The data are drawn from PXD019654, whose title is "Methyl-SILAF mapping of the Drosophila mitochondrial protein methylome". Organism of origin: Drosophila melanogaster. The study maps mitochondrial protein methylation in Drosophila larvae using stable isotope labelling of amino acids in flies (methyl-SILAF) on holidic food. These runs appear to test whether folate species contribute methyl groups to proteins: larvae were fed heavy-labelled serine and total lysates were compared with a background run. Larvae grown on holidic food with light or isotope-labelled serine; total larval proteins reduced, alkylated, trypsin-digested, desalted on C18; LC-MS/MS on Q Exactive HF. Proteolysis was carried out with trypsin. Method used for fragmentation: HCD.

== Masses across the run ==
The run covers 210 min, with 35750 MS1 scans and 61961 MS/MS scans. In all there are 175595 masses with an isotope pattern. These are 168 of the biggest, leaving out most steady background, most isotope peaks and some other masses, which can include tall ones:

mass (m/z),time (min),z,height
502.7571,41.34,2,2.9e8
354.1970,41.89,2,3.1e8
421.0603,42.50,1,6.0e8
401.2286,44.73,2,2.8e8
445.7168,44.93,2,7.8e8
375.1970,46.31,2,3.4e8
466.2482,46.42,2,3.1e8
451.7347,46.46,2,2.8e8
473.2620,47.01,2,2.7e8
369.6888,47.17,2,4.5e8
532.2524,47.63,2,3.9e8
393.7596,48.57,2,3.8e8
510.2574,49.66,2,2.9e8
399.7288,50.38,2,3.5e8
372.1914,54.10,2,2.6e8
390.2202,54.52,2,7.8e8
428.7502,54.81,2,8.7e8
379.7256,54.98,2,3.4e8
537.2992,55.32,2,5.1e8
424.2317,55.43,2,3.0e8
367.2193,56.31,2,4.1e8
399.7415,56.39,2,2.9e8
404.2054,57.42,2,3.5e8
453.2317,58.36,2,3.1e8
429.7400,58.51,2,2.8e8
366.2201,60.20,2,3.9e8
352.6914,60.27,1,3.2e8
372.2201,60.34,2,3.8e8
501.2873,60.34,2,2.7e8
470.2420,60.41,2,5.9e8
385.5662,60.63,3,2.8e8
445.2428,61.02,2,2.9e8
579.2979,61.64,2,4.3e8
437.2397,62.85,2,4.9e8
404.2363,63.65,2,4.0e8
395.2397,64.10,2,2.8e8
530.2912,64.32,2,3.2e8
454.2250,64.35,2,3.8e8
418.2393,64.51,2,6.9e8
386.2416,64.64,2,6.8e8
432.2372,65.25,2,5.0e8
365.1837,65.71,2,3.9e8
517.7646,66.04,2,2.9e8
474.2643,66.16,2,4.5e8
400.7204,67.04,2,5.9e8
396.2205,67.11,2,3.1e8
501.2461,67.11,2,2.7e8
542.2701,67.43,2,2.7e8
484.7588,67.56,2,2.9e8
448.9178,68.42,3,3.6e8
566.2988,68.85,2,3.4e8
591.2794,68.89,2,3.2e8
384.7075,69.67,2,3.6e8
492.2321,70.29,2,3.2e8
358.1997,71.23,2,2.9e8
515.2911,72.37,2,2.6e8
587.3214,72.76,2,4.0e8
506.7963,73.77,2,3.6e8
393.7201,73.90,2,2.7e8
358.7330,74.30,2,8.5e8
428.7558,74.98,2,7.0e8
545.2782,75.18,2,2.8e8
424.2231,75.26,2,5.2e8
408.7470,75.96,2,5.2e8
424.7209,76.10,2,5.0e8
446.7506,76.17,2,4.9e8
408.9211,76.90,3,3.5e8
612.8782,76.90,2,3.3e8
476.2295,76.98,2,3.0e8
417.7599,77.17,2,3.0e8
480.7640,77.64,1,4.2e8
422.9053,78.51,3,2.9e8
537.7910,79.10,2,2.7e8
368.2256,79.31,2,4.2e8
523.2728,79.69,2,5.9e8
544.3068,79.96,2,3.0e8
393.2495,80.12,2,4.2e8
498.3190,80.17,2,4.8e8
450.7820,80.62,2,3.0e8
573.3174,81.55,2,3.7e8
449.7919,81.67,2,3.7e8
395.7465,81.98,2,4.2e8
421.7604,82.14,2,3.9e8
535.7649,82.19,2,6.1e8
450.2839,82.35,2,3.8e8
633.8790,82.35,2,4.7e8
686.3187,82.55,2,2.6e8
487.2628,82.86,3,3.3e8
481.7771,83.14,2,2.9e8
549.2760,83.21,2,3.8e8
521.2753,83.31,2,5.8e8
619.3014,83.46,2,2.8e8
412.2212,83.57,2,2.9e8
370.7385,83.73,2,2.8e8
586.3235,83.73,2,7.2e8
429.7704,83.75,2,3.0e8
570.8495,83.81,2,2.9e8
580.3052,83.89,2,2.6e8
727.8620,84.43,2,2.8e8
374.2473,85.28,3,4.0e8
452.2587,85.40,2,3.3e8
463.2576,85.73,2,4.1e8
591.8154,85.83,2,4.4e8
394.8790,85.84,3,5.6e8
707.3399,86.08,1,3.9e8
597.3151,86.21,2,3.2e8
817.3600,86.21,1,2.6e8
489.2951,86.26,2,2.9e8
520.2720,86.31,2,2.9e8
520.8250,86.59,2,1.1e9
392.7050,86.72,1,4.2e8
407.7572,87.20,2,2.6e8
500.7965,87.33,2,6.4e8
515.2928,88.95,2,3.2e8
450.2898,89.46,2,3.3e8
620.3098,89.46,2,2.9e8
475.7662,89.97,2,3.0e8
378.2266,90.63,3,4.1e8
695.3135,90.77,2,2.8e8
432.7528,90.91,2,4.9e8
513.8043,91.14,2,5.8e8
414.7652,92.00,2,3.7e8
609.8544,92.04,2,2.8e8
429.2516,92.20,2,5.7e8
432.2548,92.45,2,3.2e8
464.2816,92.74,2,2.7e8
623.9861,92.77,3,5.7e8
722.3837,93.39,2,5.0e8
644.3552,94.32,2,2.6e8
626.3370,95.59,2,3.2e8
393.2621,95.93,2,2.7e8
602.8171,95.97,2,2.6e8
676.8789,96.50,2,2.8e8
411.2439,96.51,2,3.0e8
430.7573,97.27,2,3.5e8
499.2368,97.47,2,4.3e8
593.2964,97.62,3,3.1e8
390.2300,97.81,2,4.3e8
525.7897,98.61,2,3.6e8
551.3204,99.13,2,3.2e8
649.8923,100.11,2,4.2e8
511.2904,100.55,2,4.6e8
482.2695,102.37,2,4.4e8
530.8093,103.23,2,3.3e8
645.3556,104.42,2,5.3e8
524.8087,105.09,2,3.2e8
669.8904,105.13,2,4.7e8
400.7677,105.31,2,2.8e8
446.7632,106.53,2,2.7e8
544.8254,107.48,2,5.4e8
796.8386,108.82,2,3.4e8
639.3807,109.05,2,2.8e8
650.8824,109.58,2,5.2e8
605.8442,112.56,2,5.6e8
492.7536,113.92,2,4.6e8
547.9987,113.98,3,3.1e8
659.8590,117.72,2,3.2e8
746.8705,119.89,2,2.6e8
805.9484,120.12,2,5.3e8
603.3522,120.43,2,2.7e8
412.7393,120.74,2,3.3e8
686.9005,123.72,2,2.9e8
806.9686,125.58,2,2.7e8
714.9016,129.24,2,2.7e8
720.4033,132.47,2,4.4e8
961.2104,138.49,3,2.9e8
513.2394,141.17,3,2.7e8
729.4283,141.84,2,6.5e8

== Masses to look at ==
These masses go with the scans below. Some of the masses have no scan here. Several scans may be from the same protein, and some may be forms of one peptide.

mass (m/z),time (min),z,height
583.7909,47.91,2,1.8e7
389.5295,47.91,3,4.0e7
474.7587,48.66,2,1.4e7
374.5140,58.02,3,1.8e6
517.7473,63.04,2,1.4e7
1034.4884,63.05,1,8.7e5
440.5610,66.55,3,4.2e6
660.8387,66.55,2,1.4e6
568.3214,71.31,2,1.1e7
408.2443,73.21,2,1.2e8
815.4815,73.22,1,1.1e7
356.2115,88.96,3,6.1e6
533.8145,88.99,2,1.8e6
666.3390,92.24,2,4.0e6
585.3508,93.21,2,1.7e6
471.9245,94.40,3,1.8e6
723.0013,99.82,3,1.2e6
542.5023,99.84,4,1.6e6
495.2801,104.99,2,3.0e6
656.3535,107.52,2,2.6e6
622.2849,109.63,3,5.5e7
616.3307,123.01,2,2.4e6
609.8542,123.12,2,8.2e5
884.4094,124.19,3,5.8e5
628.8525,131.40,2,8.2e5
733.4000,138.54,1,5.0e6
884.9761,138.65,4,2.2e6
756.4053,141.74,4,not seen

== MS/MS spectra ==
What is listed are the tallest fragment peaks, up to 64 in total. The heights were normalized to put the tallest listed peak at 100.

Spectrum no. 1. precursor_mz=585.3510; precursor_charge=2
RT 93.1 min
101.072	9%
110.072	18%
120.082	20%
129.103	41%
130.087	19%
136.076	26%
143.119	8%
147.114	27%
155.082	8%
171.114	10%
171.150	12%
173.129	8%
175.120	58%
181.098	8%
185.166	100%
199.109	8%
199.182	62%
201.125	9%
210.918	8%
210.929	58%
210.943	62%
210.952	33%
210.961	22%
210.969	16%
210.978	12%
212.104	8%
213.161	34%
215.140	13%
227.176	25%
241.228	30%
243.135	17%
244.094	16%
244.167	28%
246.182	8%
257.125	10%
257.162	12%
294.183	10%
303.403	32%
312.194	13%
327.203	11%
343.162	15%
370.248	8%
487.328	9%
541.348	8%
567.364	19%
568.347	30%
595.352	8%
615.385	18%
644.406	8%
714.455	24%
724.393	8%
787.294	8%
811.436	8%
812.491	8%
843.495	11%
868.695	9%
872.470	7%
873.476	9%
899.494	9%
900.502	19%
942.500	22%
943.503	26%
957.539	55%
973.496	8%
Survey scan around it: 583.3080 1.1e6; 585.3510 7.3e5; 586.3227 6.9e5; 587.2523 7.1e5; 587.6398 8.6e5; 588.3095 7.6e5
Fragment ions:
y1 147.114
y2 246.182
y4 487.328
y5 615.385
y6 714.455
y7 843.495
y8 957.539
b2 213.161
b3 327.203
b7 811.436
y1-H2O 129.103
y1-NH3 130.087
a2 185.166
int(VNE) 343.162
immonium Q 101.072
Top hit: LVNEVQQLVK
Probability: 0.99

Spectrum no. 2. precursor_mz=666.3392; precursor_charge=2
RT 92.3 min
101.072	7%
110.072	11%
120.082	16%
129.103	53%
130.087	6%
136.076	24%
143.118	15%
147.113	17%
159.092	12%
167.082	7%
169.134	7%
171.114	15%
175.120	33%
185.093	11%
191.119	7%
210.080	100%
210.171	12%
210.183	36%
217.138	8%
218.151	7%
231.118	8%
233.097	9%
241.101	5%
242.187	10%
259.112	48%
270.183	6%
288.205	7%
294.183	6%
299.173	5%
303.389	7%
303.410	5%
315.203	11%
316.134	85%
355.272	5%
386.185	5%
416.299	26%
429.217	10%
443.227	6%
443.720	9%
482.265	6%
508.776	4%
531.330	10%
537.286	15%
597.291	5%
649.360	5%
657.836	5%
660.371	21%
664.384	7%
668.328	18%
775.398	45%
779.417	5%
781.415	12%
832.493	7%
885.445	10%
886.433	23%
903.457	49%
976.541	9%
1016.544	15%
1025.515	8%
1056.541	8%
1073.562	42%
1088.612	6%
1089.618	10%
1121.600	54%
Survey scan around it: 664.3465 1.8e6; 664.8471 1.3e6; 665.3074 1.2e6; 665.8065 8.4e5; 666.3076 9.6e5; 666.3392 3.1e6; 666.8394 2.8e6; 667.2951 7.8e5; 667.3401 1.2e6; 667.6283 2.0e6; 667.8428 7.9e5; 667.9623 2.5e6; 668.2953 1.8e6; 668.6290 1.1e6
Fragment ions:
y1 175.120
y2 288.205
y3 416.299
y4 531.330
y5 660.371
y6 775.398
y7 903.457
y8 1016.544
y8²⁺ 508.776
y9 1073.562
y9²⁺ 537.286
b2 259.112
b3 316.134
b4 429.217
y7-H2O 885.445
y7-NH3 886.433
y7-H2O²⁺ 443.227
y7-NH3²⁺ 443.720
y9-NH3 1056.541
b2-H2O 241.101
a2 231.118
int(GL-CO) 143.118
int(GL) 171.114
int(KI) 242.187
int(VGL) 270.183
int(GLQ) 299.173
immonium Q 101.072
Top hit: [+27.9949]-MVGLQDEDKIR
Probability: 0.65

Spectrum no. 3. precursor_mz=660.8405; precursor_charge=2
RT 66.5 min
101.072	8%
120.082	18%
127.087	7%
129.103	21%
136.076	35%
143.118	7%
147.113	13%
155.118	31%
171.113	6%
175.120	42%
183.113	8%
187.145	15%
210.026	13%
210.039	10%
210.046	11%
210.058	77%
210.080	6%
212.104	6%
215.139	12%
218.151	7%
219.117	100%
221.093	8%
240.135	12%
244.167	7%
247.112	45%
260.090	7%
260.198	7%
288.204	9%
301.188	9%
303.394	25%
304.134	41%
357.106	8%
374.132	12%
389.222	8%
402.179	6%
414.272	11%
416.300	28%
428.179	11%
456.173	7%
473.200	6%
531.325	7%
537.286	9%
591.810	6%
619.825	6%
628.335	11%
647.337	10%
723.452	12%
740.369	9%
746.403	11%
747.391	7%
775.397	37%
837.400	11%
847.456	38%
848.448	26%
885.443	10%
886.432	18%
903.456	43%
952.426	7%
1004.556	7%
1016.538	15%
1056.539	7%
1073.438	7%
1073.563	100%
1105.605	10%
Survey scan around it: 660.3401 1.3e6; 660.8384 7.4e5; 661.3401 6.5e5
Fragment ions:
y1 175.120
y2 288.204
y3 416.300
y4 531.325
y6 775.397
y7 903.456
y8 1016.538
y9 1073.563
y9²⁺ 537.286
b2 247.112
b3 304.134
y7-H2O 885.443
y7-NH3 886.432
y9-NH3 1056.539
b2-CH4SO 183.113
b3-CH4SO 240.135
a2 219.117
precursor-CH4SO²⁺ 628.335
int(GL-CO) 143.118
int(GL) 171.113
immonium Q 101.072
Top hit: M[+15.9949]VGLQDEDKIR via the M+1 peak
Probability: 0.99

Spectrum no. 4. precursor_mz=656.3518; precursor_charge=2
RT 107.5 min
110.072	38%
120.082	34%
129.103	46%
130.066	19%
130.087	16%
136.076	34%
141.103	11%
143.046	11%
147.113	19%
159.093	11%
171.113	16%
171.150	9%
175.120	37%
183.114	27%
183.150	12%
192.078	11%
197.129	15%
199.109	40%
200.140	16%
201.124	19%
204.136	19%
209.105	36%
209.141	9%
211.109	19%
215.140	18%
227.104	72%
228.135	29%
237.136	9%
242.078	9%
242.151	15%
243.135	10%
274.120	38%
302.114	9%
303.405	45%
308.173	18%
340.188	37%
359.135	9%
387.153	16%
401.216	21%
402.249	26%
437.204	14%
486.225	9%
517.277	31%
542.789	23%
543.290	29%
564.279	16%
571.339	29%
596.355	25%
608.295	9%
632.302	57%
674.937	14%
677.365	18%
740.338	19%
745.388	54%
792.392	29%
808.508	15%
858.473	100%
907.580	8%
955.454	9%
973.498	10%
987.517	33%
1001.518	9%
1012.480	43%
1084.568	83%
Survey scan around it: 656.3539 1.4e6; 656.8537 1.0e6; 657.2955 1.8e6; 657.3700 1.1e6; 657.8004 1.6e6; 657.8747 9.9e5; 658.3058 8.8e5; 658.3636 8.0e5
Fragment ions:
y1 175.120
y3 402.249
y4 517.277
y5 632.302
y6 745.388
y7 858.473
y8 987.517
y9 1084.568
y9²⁺ 542.789
b2 228.135
b2-NH3 211.109
b4-NH3 437.204
a2 200.140
int(PEL) 340.188
y9²⁺ iso1 543.290
Top hit: LNPELLDDLNR
Probability: 0.99
Probable co-eluting peptide: DWGYDLYPER (2+, m/z 657.30): b2 302.114, b3 359.135, y3 401.216, y4 564.279, y5 677.365, y6 792.392, y7 955.454, y8 1012.480

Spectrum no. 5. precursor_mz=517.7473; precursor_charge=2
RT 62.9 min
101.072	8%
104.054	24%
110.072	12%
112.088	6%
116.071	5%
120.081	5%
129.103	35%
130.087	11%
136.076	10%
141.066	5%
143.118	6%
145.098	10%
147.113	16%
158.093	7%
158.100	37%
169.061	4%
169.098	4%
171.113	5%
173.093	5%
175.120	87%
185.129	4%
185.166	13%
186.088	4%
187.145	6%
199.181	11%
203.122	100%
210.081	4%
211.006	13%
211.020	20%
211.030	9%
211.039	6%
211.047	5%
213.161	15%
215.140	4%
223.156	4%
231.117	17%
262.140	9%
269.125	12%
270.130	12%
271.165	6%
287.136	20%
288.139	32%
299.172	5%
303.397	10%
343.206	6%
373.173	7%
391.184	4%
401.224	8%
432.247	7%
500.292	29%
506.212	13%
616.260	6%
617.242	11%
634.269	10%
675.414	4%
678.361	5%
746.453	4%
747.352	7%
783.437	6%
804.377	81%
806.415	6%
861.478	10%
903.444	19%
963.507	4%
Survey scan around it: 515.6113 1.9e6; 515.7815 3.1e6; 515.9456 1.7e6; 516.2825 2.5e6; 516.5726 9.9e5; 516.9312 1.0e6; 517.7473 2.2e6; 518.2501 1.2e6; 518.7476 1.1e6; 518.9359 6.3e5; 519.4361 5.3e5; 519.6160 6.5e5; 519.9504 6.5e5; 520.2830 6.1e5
Fragment ions:
y1 147.113
y2 262.140
y3 391.184
y4 506.212
y5 634.269
y6 747.352
y7 804.377
y8 903.444
b2 231.117
b3 288.139
b4 401.224
y1-H2O 129.103
y1-NH3 130.087
y3-H2O 373.173
y5-H2O 616.260
y5-NH3 617.242
b3-H2O 270.130
a2 203.122
int(GL-CO) 143.118
int(GL) 171.113
int(GLQ) 299.172
immonium Q 101.072
immonium M 104.054
Top hit: MVGLQDEDK
Probability: 0.99

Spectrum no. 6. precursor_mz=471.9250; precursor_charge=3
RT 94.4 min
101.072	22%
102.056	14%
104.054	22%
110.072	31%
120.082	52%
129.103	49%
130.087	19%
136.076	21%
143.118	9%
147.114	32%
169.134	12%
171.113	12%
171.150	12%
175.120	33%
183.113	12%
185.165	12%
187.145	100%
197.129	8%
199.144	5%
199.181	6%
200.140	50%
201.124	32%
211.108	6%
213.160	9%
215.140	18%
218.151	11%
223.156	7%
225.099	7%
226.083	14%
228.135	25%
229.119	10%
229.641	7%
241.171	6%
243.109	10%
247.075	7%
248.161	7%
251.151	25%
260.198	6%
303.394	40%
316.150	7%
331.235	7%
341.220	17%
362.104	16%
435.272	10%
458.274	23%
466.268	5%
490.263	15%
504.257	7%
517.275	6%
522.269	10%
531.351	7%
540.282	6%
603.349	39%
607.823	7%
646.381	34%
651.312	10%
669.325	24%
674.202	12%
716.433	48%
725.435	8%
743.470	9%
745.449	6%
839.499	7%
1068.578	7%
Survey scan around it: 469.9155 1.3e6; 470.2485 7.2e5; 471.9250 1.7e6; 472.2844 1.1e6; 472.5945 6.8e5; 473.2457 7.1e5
Fragment ions:
y1 147.114
y2 218.151
y3 331.235
y5 531.351
y6 646.381
y7 745.449
b2 251.151
b5 540.282
b6 669.325
y1-H2O 129.103
y1-NH3 130.087
y2-H2O 200.140
y2-NH3 201.124
b5-H2O 522.269
b6-H2O 651.312
a2 223.156
int(SEV) 316.150
immonium E 102.056
immonium H 110.072
Top hit: HLTTSEVDSLLAK
Probability: 0.99
Probable co-eluting peptide: NLLLTVDR (2+, m/z 472.28): y1 175.120, b2 228.135, b3 341.220, y4 490.263, y5 603.349, y6 716.433

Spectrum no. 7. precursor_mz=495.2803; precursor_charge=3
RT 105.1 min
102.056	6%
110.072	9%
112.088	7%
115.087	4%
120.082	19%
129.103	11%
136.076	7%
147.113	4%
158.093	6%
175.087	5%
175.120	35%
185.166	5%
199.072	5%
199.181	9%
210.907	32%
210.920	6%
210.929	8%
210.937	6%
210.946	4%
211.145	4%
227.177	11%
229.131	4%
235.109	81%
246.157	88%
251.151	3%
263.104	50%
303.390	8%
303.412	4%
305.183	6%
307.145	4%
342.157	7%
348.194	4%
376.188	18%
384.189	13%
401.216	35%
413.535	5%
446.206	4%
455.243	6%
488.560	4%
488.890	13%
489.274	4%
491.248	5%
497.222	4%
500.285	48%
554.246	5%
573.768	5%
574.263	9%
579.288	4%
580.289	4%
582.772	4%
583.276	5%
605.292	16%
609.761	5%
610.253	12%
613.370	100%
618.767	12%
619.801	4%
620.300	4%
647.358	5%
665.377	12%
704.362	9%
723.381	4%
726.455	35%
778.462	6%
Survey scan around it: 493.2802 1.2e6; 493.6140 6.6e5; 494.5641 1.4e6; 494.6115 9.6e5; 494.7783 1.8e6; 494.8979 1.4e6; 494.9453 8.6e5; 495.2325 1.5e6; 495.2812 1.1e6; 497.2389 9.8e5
Fragment ions:
y1 147.113
y3 305.183
y5 491.248
y6 605.292
y7 704.362
b3 342.157
b4 455.243
b6 665.377
b7 778.462
y1-H2O 129.103
immonium H 110.072
immonium F 120.082
Top hit: FGHLPLLVNADGTK via the M+2 peak
Probability: 0.90

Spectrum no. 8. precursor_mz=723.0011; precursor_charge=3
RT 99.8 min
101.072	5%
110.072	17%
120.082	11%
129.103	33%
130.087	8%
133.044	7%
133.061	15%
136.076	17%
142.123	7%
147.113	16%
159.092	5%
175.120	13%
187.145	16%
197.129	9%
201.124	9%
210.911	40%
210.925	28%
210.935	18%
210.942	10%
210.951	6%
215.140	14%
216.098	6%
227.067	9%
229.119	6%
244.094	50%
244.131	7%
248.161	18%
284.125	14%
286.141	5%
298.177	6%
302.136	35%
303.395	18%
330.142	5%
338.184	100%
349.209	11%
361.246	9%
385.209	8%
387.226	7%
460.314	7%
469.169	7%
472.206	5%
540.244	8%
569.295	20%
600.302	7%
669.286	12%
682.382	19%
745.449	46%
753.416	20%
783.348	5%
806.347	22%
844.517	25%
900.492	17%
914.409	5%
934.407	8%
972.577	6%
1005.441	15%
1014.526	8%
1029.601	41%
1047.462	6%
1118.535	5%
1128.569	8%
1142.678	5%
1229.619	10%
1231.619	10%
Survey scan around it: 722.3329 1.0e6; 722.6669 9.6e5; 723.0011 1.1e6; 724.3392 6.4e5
Fragment ions:
y1 175.120
y2 338.184
y4 540.244
y5 669.286
y6 806.347
y7 934.407
y8 1005.441
y9 1118.535
y12²⁺ 783.348
b2 244.094
b4 472.206
b5 600.302
b8 1047.462
b15²⁺ 914.409
b2-NH3 227.067
a2 216.098
int(HESD) 469.169
immonium Q 101.072
immonium H 110.072
immonium C(cam) 133.044
immonium Y 136.076
immonium W 159.092
Top hit: DQLDKWTC[+57.0215]IAQHESDYR via the M+2 peak
Probability: 0.99

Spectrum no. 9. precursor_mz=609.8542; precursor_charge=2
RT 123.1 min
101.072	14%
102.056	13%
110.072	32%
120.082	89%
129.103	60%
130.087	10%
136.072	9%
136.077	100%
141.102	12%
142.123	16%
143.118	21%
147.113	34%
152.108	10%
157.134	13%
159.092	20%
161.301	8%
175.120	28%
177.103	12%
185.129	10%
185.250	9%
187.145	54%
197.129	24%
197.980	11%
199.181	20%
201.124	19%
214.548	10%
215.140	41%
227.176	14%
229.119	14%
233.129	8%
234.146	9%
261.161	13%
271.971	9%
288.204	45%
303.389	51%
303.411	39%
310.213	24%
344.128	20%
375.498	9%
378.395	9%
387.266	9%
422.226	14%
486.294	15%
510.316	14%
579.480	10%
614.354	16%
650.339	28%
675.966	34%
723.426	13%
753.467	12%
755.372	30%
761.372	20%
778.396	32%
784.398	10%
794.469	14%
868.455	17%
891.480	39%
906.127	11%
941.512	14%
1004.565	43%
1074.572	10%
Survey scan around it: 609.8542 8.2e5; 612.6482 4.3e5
Fragment ions:
y1 147.113
y2 234.146
y4 422.226
y6 650.339
y7 778.396
y8 891.480
y9 1004.565
b2 215.140
y1-H2O 129.103
y1-NH3 130.087
y7-NH3 761.372
b2-H2O 197.129
b3-H2O 310.213
a2 187.145
immonium Q 101.072
Top hit: LTLLQDLTSSK
Probability: 0.99

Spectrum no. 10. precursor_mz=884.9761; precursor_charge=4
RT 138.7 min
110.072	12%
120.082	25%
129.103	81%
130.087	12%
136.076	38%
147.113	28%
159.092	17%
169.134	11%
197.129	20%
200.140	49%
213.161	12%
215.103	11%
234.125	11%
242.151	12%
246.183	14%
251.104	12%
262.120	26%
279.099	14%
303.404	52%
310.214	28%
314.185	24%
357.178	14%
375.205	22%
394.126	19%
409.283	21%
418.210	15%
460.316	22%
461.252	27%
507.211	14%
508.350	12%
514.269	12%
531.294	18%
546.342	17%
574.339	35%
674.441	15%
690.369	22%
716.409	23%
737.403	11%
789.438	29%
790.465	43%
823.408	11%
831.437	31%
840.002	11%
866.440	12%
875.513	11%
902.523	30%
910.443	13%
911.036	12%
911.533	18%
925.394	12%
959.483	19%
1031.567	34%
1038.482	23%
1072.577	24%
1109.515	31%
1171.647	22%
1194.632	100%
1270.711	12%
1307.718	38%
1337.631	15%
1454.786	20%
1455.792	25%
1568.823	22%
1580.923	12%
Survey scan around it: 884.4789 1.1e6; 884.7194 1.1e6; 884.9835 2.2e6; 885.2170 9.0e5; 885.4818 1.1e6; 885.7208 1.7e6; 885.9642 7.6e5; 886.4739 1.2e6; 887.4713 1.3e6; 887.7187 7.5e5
Fragment ions:
y4 531.294
y6 716.409
y7 831.437
y8 959.483
y9 1072.577
y10 1171.647
y11 1270.711
y14²⁺ 790.465
y15²⁺ 840.002
y16²⁺ 875.513
y17²⁺ 911.036
b2 215.103
b8 925.394
b9 1038.482
b10 1109.515
b12 1337.631
y4-NH3 514.269
y17-NH3²⁺ 902.523
int(VAA) 242.151
int(PVL) 310.214
int(LQN[+0.9840]) 357.178
int(DYD) 394.126
int(VPVL) 409.283
int(LDYD) 507.211
int(PVLVV) 508.350
immonium H 110.072
immonium Y 136.076
y17²⁺ iso1 911.533
Top hit: VDIDEHSELALDYDVAAVPVLVVLQN[+0.9840]GKEVQR via the M+2 peak
Probability: 0.80

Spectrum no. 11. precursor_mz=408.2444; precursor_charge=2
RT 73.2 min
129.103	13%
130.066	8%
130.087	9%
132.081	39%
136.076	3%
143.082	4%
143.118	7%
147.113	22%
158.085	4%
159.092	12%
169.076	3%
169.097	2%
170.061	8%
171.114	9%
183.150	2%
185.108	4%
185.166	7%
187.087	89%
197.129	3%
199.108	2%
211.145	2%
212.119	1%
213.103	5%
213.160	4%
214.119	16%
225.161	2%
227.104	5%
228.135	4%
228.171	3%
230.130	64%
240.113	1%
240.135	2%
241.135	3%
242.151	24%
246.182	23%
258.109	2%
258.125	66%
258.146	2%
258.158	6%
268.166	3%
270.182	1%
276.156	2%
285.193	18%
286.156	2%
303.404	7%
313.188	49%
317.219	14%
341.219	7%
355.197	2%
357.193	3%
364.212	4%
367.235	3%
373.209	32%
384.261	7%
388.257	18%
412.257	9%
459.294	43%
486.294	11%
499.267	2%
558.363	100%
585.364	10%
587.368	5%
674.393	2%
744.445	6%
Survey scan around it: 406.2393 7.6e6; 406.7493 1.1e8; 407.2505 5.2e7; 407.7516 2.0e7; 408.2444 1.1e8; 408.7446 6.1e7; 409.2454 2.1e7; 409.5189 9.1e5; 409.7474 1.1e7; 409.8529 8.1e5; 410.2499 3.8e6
Fragment ions:
y1 147.113
y2 246.182
y3 317.219
y4 388.257
y5 459.294
y6 558.363
y7 744.445
b2 258.125
b3 357.193
b5 499.267
y1-H2O 129.103
y1-NH3 130.087
y2-H2O 228.171
y7-NH3²⁺ 364.212
b2-H2O 240.113
a2 230.130
int(AA) 143.082
int(VA-CO) 143.118
int(VA) 171.114
int(AAA) 214.119
int(VAA) 242.151
int(WV) 286.156
int(VAAA) 313.188
immonium W 159.092
Top hit: AWVAAAVK
Probability: 0.99
Probable co-eluting peptide: GGIVLPEK (2+, m/z 406.75): b3 228.135, y2 276.156, y3 373.209, y4 486.294, y5 585.364

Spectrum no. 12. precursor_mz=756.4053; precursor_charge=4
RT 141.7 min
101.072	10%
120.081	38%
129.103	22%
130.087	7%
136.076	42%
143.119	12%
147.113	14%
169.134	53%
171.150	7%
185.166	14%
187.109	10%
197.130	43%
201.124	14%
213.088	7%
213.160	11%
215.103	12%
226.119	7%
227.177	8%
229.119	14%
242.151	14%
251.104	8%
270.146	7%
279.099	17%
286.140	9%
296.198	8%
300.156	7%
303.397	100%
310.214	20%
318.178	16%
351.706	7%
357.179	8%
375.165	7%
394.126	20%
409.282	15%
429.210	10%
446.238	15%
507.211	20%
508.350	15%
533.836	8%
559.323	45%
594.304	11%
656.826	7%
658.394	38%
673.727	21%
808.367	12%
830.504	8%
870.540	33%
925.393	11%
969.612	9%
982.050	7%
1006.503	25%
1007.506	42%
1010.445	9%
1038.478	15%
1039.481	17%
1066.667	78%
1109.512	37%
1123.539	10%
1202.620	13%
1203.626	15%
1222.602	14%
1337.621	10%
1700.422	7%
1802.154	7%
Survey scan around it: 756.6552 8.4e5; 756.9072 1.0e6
Fragment ions:
y1 147.113
y3 318.178
y4 446.238
y5 559.323
y6 658.394
y8 870.540
y9 969.612
y10 1066.667
y10²⁺ 533.836
b2 215.103
b8 925.393
b9 1038.478
b10 1109.512
b11 1222.602
b12 1337.621
b14²⁺ 808.367
y1-H2O 129.103
y1-NH3 130.087
y4-NH3 429.210
a2 187.109
int(VAA) 242.151
int(DVA) 286.140
int(VPV) 296.198
int(ALD) 300.156
int(PVL) 310.214
int(DVAA) 357.179
int(DYD) 394.126
int(VPVL) 409.282
int(LDYD) 507.211
int(PVLVV) 508.350
immonium Q 101.072
immonium Y 136.076
b9 iso1 1039.481
Top hit: VDIDEHSELALDYDVAAVPVLVVLQNGK via the M+1 peak
Probability: 0.99

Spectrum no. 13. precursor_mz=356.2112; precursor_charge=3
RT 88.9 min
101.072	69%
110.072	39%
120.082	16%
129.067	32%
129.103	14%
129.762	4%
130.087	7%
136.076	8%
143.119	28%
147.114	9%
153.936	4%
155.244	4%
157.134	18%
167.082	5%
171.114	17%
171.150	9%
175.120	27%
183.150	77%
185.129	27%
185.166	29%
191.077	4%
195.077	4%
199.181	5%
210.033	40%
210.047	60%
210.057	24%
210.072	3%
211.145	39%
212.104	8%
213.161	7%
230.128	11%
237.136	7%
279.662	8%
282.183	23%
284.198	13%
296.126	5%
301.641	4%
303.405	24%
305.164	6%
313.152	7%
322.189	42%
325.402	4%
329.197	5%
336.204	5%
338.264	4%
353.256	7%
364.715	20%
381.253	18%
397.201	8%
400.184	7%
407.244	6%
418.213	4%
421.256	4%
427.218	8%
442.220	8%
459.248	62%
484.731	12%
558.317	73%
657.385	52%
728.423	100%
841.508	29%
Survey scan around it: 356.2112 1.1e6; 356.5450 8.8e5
Fragment ions:
y1 175.120
y2 322.189
y3 459.248
y3²⁺ 230.128
y4 558.317
y4²⁺ 279.662
y5 657.385
y5²⁺ 329.197
y6 728.423
y6²⁺ 364.715
y7 841.508
y7²⁺ 421.256
b2 129.067
y2-NH3 305.164
y3-NH3 442.220
a2 101.072
int(AV-CO) 143.119
int(LA-CO) 157.134
int(AV) 171.114
int(PL-CO) 183.150
int(LA) 185.129
int(PL) 211.145
int(VH) 237.136
int(APL) 282.183
int(LAV) 284.198
int(VVH) 336.204
int(PLAV) 381.253
int(AVVH) 407.244
immonium H 110.072
immonium F 120.082
Top hit: GAPLAVVHFR
Probability: 0.99

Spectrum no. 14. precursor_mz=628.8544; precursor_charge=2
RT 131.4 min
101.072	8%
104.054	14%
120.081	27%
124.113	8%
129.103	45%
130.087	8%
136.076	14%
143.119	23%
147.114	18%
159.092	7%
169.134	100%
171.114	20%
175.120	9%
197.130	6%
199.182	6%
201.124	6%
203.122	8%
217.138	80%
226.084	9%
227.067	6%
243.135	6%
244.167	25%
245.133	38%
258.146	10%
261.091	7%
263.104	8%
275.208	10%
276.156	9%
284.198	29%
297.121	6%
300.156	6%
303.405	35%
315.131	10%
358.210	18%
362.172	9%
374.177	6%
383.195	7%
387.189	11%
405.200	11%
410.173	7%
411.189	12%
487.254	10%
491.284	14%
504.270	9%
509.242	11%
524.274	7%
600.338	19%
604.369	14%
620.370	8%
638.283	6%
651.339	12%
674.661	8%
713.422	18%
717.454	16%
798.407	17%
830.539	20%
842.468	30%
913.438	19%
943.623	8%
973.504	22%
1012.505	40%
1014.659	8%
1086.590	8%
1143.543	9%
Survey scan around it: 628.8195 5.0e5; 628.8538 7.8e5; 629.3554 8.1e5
Fragment ions:
y1 147.114
y2 244.167
y3 358.210
y4 487.254
y5 600.338
y6 713.422
y7 842.468
y8 973.504
y9 1086.590
b2 171.114
b3 284.198
y1-H2O 129.103
y1-NH3 130.087
a2 143.119
int(LME) 374.177
immonium M 104.054
Top hit: GLLMELIENPK
Probability: 0.99

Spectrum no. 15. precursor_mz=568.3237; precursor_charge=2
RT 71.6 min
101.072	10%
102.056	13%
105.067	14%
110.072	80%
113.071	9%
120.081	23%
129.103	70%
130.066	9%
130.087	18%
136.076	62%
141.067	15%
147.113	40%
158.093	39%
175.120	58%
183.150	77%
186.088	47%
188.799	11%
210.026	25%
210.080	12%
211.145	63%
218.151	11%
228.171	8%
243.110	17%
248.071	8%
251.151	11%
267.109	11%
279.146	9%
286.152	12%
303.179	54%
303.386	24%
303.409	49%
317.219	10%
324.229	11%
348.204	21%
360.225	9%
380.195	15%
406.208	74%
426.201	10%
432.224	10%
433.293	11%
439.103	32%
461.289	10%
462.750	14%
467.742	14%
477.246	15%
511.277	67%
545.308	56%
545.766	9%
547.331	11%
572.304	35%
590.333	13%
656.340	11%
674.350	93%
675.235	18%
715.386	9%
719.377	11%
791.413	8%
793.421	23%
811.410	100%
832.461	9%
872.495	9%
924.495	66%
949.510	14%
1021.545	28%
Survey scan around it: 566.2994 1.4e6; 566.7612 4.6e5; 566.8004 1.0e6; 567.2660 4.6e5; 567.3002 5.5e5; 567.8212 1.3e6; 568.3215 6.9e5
Fragment ions: nothing assigned
Top hit: no reliable match

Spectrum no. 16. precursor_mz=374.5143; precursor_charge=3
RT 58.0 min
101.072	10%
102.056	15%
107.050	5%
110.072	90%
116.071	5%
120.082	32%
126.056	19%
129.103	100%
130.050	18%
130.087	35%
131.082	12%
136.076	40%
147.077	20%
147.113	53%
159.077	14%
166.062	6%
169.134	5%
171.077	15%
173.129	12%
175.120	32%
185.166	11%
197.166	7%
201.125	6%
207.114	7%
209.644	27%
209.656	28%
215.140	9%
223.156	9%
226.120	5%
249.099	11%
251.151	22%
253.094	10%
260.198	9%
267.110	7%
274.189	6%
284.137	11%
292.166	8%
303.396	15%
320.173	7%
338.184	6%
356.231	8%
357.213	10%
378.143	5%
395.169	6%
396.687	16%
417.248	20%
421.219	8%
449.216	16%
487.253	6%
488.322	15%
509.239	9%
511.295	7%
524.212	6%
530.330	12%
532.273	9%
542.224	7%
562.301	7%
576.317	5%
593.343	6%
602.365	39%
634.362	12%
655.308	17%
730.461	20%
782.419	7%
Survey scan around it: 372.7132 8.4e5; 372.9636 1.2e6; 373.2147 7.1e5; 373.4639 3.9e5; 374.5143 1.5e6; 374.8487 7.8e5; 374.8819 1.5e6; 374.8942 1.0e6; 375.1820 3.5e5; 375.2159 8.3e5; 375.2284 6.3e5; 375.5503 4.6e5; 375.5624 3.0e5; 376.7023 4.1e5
Fragment ions:
y1 147.077
y2 284.137
y4 542.224
y5 655.308
y6²⁺ 396.687
y1-NH3 130.050
y2-NH3 267.110
y3-H2O 395.169
y4-H2O 524.212
b4-H2O 449.216
b5-H2O 562.301
a1 102.056
int(SLH-H2O) 320.173
int(SLH) 338.184
int(HLEE) 509.239
immonium Q 101.072
immonium H 110.072
Top hit: ESLHLEEHQ
Probability: 0.99
Probable co-eluting peptide: KLVDHIGNVK (3+, m/z 374.89): y1 147.113, y4 417.248, y5 530.330, b5 593.343, y7 782.419

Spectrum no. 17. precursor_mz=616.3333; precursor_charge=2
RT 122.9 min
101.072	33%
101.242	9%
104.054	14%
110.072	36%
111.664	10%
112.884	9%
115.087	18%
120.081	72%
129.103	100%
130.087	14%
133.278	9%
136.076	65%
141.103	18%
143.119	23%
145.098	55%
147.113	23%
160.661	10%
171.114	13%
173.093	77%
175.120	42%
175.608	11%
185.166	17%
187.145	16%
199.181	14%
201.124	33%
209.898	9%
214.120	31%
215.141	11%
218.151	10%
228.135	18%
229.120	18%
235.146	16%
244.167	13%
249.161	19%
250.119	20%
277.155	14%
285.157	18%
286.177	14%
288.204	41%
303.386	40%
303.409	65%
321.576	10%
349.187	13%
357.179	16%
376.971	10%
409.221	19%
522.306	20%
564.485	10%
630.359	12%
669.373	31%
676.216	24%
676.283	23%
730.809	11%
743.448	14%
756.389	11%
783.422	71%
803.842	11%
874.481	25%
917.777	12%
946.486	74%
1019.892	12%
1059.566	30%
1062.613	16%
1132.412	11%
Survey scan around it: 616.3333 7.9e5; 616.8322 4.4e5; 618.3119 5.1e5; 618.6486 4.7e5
Fragment ions:
y1 175.120
y3 409.221
y4 522.306
y5 669.373
y6 783.422
y7 946.486
y8 1059.566
b2 173.093
b3 286.177
a2 145.098
immonium F 120.081
immonium Y 136.076
Top hit: TALYNFLYAR
Probability: 0.90

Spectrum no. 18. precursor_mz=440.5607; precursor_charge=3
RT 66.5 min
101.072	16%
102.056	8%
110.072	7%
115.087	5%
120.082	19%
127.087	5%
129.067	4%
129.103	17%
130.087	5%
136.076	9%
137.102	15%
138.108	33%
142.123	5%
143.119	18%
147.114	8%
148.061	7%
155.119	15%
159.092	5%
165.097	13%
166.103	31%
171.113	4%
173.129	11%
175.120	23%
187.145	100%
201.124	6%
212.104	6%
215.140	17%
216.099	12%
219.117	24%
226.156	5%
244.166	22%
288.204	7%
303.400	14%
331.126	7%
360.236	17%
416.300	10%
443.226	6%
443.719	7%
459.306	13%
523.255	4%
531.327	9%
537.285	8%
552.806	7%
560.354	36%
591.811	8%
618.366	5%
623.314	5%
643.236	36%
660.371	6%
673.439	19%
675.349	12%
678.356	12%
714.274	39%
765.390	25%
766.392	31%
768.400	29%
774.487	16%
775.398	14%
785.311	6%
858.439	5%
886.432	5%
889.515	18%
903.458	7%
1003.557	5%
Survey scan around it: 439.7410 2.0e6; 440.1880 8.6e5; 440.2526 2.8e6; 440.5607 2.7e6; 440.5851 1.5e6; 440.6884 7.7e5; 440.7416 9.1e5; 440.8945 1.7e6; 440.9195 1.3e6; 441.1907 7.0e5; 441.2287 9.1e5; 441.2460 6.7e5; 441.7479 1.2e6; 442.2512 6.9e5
Fragment ions:
y1 175.120
y2 288.204
y3 416.300
y4 531.327
y5 660.371
y6 775.398
y7 903.458
y9²⁺ 537.285
y7-NH3 886.432
y7-H2O²⁺ 443.226
y7-NH3²⁺ 443.719
a2 219.117
immonium Q 101.072
immonium E 102.056
Top hit: M[+15.9949]VGLQDEDKIR
Probability: 0.90
Probable co-eluting peptide: TLTNDTLTVGKR (3+, m/z 440.25): b2 215.140, y3 360.236, y4 459.306, y5 560.354, y6 673.439, y7 774.487, y8 889.515, y9 1003.557

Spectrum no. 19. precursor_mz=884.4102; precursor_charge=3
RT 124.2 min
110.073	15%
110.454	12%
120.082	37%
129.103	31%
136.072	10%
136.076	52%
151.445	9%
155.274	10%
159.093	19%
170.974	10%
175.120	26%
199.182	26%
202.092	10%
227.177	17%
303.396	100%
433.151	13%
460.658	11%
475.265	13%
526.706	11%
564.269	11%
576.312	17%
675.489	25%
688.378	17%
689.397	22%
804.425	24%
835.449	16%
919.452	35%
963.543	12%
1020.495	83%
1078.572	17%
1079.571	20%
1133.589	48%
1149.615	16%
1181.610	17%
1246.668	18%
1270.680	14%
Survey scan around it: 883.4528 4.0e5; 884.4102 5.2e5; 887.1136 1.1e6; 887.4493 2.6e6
Fragment ions:
y1 175.120
y4 475.265
y5 576.312
y6 689.397
y7 804.425
y8 919.452
y9 1020.495
y10 1133.589
y11 1246.668
int(LL-CO) 199.182
int(LL) 227.177
int(SC[+57.0215]NA) 433.151
immonium F 120.082
immonium Y 136.076
Top hit: FSYNEC[+57.0215]GLSC[+57.0215]NALLTDDITNSVR via the M+2 peak
Probability: 0.85

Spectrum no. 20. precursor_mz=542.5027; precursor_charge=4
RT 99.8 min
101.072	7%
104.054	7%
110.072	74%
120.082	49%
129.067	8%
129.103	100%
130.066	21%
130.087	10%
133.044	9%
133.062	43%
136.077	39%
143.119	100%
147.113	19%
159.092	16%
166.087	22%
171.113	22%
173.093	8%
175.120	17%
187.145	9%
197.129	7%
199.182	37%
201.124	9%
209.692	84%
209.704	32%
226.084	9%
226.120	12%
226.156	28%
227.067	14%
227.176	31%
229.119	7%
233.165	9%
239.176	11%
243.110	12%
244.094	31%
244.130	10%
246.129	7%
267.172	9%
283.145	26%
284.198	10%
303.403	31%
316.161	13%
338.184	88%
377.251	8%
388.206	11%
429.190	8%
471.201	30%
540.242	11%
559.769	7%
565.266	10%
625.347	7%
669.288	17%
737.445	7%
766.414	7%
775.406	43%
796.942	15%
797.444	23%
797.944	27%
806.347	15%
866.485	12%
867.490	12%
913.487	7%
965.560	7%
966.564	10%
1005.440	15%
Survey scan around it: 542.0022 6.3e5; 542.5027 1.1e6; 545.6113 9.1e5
Fragment ions:
y1 175.120
y2 338.184
y4 540.242
y5 669.288
y6 806.347
y8 1005.440
y9²⁺ 559.769
y13³⁺ 565.266
b2 244.094
b2-H2O 226.084
b2-NH3 227.067
immonium Q 101.072
immonium H 110.072
immonium C(cam) 133.044
immonium Y 136.077
immonium W 159.092
Top hit: DQLDKWTC[+57.0215]IAQHESDYR via the M+2 peak
Probability: 0.99

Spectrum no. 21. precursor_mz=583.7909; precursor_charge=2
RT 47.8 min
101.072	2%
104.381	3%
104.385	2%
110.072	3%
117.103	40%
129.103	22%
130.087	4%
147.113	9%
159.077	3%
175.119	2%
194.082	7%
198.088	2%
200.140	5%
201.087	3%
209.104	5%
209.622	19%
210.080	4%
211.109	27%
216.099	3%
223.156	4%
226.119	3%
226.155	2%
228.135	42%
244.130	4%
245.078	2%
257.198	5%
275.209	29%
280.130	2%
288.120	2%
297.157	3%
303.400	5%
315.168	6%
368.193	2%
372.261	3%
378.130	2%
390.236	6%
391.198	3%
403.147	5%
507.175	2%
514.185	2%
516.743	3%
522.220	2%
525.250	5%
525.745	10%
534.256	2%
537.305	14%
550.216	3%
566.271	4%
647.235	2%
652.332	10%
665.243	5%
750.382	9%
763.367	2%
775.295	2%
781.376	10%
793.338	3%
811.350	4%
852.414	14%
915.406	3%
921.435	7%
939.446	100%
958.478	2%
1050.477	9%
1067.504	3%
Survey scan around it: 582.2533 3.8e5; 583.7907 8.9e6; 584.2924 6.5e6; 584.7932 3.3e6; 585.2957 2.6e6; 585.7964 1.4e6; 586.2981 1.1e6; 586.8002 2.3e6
Fragment ions:
y1 147.113
y2 275.209
y3 390.236
y4 537.305
y5 652.332
y6 781.376
y7 852.414
y8 939.446
y9 1067.504
y9²⁺ 534.256
b2 228.135
b3 315.168
y1-H2O 129.103
y1-NH3 130.087
y2-H2O 257.198
y6-H2O 763.367
y8-H2O 921.435
y9-NH3 1050.477
y9-H2O²⁺ 525.250
y9-NH3²⁺ 525.745
b2-NH3 211.109
b3-H2O 297.157
b4-H2O 368.193
a2 200.140
int(SA) 159.077
int(QS-H2O) 198.088
int(AE) 201.087
int(QS) 216.099
int(DK) 244.130
int(ED) 245.078
int(SAE) 288.120
int(DFD) 378.130
int(FDK) 391.198
int(SAED) 403.147
int(EDFD) 507.175
immonium Q 101.072
Top hit: VQSAEDFDKK
Probability: 0.99

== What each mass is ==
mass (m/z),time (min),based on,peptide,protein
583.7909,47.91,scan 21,VQSAEDFDKK,GEO01508p1 (Q9W022)
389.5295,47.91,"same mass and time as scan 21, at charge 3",VQSAEDFDKK,GEO01508p1 (Q9W022)
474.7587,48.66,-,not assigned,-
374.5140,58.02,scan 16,ESLHLEEHQ,"Nondiscriminating glutamyl-tRNA synthetase EARS2, mitochondrial (B5RJ44)"
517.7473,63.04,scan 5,MVGLQDEDK,GEO01508p1 (Q9W022)
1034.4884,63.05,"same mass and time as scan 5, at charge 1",MVGLQDEDK,GEO01508p1 (Q9W022)
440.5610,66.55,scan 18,M[+15.9949]VGLQDEDKIR,GEO01508p1 (Q9W022)
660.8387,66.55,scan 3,M[+15.9949]VGLQDEDKIR via the M+1 peak,GEO01508p1 (Q9W022)
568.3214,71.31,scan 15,not assigned,-
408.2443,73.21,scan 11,AWVAAAVK,GEO01508p1 (Q9W022)
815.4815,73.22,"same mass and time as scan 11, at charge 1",AWVAAAVK,GEO01508p1 (Q9W022)
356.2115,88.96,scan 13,GAPLAVVHFR,RpL8
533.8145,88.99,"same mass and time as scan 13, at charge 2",GAPLAVVHFR,RpL8
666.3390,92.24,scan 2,[+27.9949]-MVGLQDEDKIR (uncertain),"GEO01508p1 (Q9W022), if the peptide is right"
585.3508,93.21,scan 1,LVNEVQQLVK,"Nondiscriminating glutamyl-tRNA synthetase EARS2, mitochondrial (B5RJ44)"
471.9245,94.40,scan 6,HLTTSEVDSLLAK,"Nondiscriminating glutamyl-tRNA synthetase EARS2, mitochondrial (B5RJ44)"
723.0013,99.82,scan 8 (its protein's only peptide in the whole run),DQLDKWTC[+57.0215]IAQHESDYR via the M+2 peak,LysS (rests on one peptide)
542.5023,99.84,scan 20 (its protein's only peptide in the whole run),DQLDKWTC[+57.0215]IAQHESDYR via the M+2 peak,LysS (rests on one peptide)
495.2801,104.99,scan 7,FGHLPLLVNADGTK via the M+2 peak,"Nondiscriminating glutamyl-tRNA synthetase EARS2, mitochondrial (B5RJ44)"
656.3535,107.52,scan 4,LNPELLDDLNR,"Nondiscriminating glutamyl-tRNA synthetase EARS2, mitochondrial (B5RJ44)"
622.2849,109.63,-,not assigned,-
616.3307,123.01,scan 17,TALYNFLYAR,"Nondiscriminating glutamyl-tRNA synthetase EARS2, mitochondrial (B5RJ44)"
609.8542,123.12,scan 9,LTLLQDLTSSK,"Nondiscriminating glutamyl-tRNA synthetase EARS2, mitochondrial (B5RJ44)"
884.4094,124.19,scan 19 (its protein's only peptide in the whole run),FSYNEC[+57.0215]GLSC[+57.0215]NALLTDDITNSVR via the M+2 peak,LysS (rests on one peptide)
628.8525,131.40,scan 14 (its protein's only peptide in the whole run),GLLMELIENPK,Ugt49B1 (rests on one peptide)
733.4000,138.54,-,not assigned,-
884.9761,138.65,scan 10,VDIDEHSELALDYDVAAVPVLVVLQN[+0.9840]GKEVQR via the M+2 peak (uncertain),"GEO01508p1 (Q9W022), if the peptide is right"
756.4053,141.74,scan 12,VDIDEHSELALDYDVAAVPVLVVLQNGK via the M+1 peak,GEO01508p1 (Q9W022)

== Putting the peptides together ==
- Scans 1, 4, 6, 7, 9, 16 and 17: 7 peptides of Nondiscriminating glutamyl-tRNA synthetase EARS2, mitochondrial (CG4573-RA, B5RJ44). These scans cover residues 58-67, 171-183, 273-286, 352-362, 378-387, 414-424 and 521-529 of its 529 residues.
- Scans 3, 5, 11, 12, 18 and 21: 5 peptides of GEO01508p1 (Dmel\CG8993, Q9W022). These scans cover residues 37-46, 89-116 and 121-139 of its 142 residues. Scans 2 and 10 may belong here too.
- Scans 8, 19 and 20: 2 peptides of Lysozyme S (LysS, P37160). These scans cover residues 39-55 and 87-109 of its 140 residues.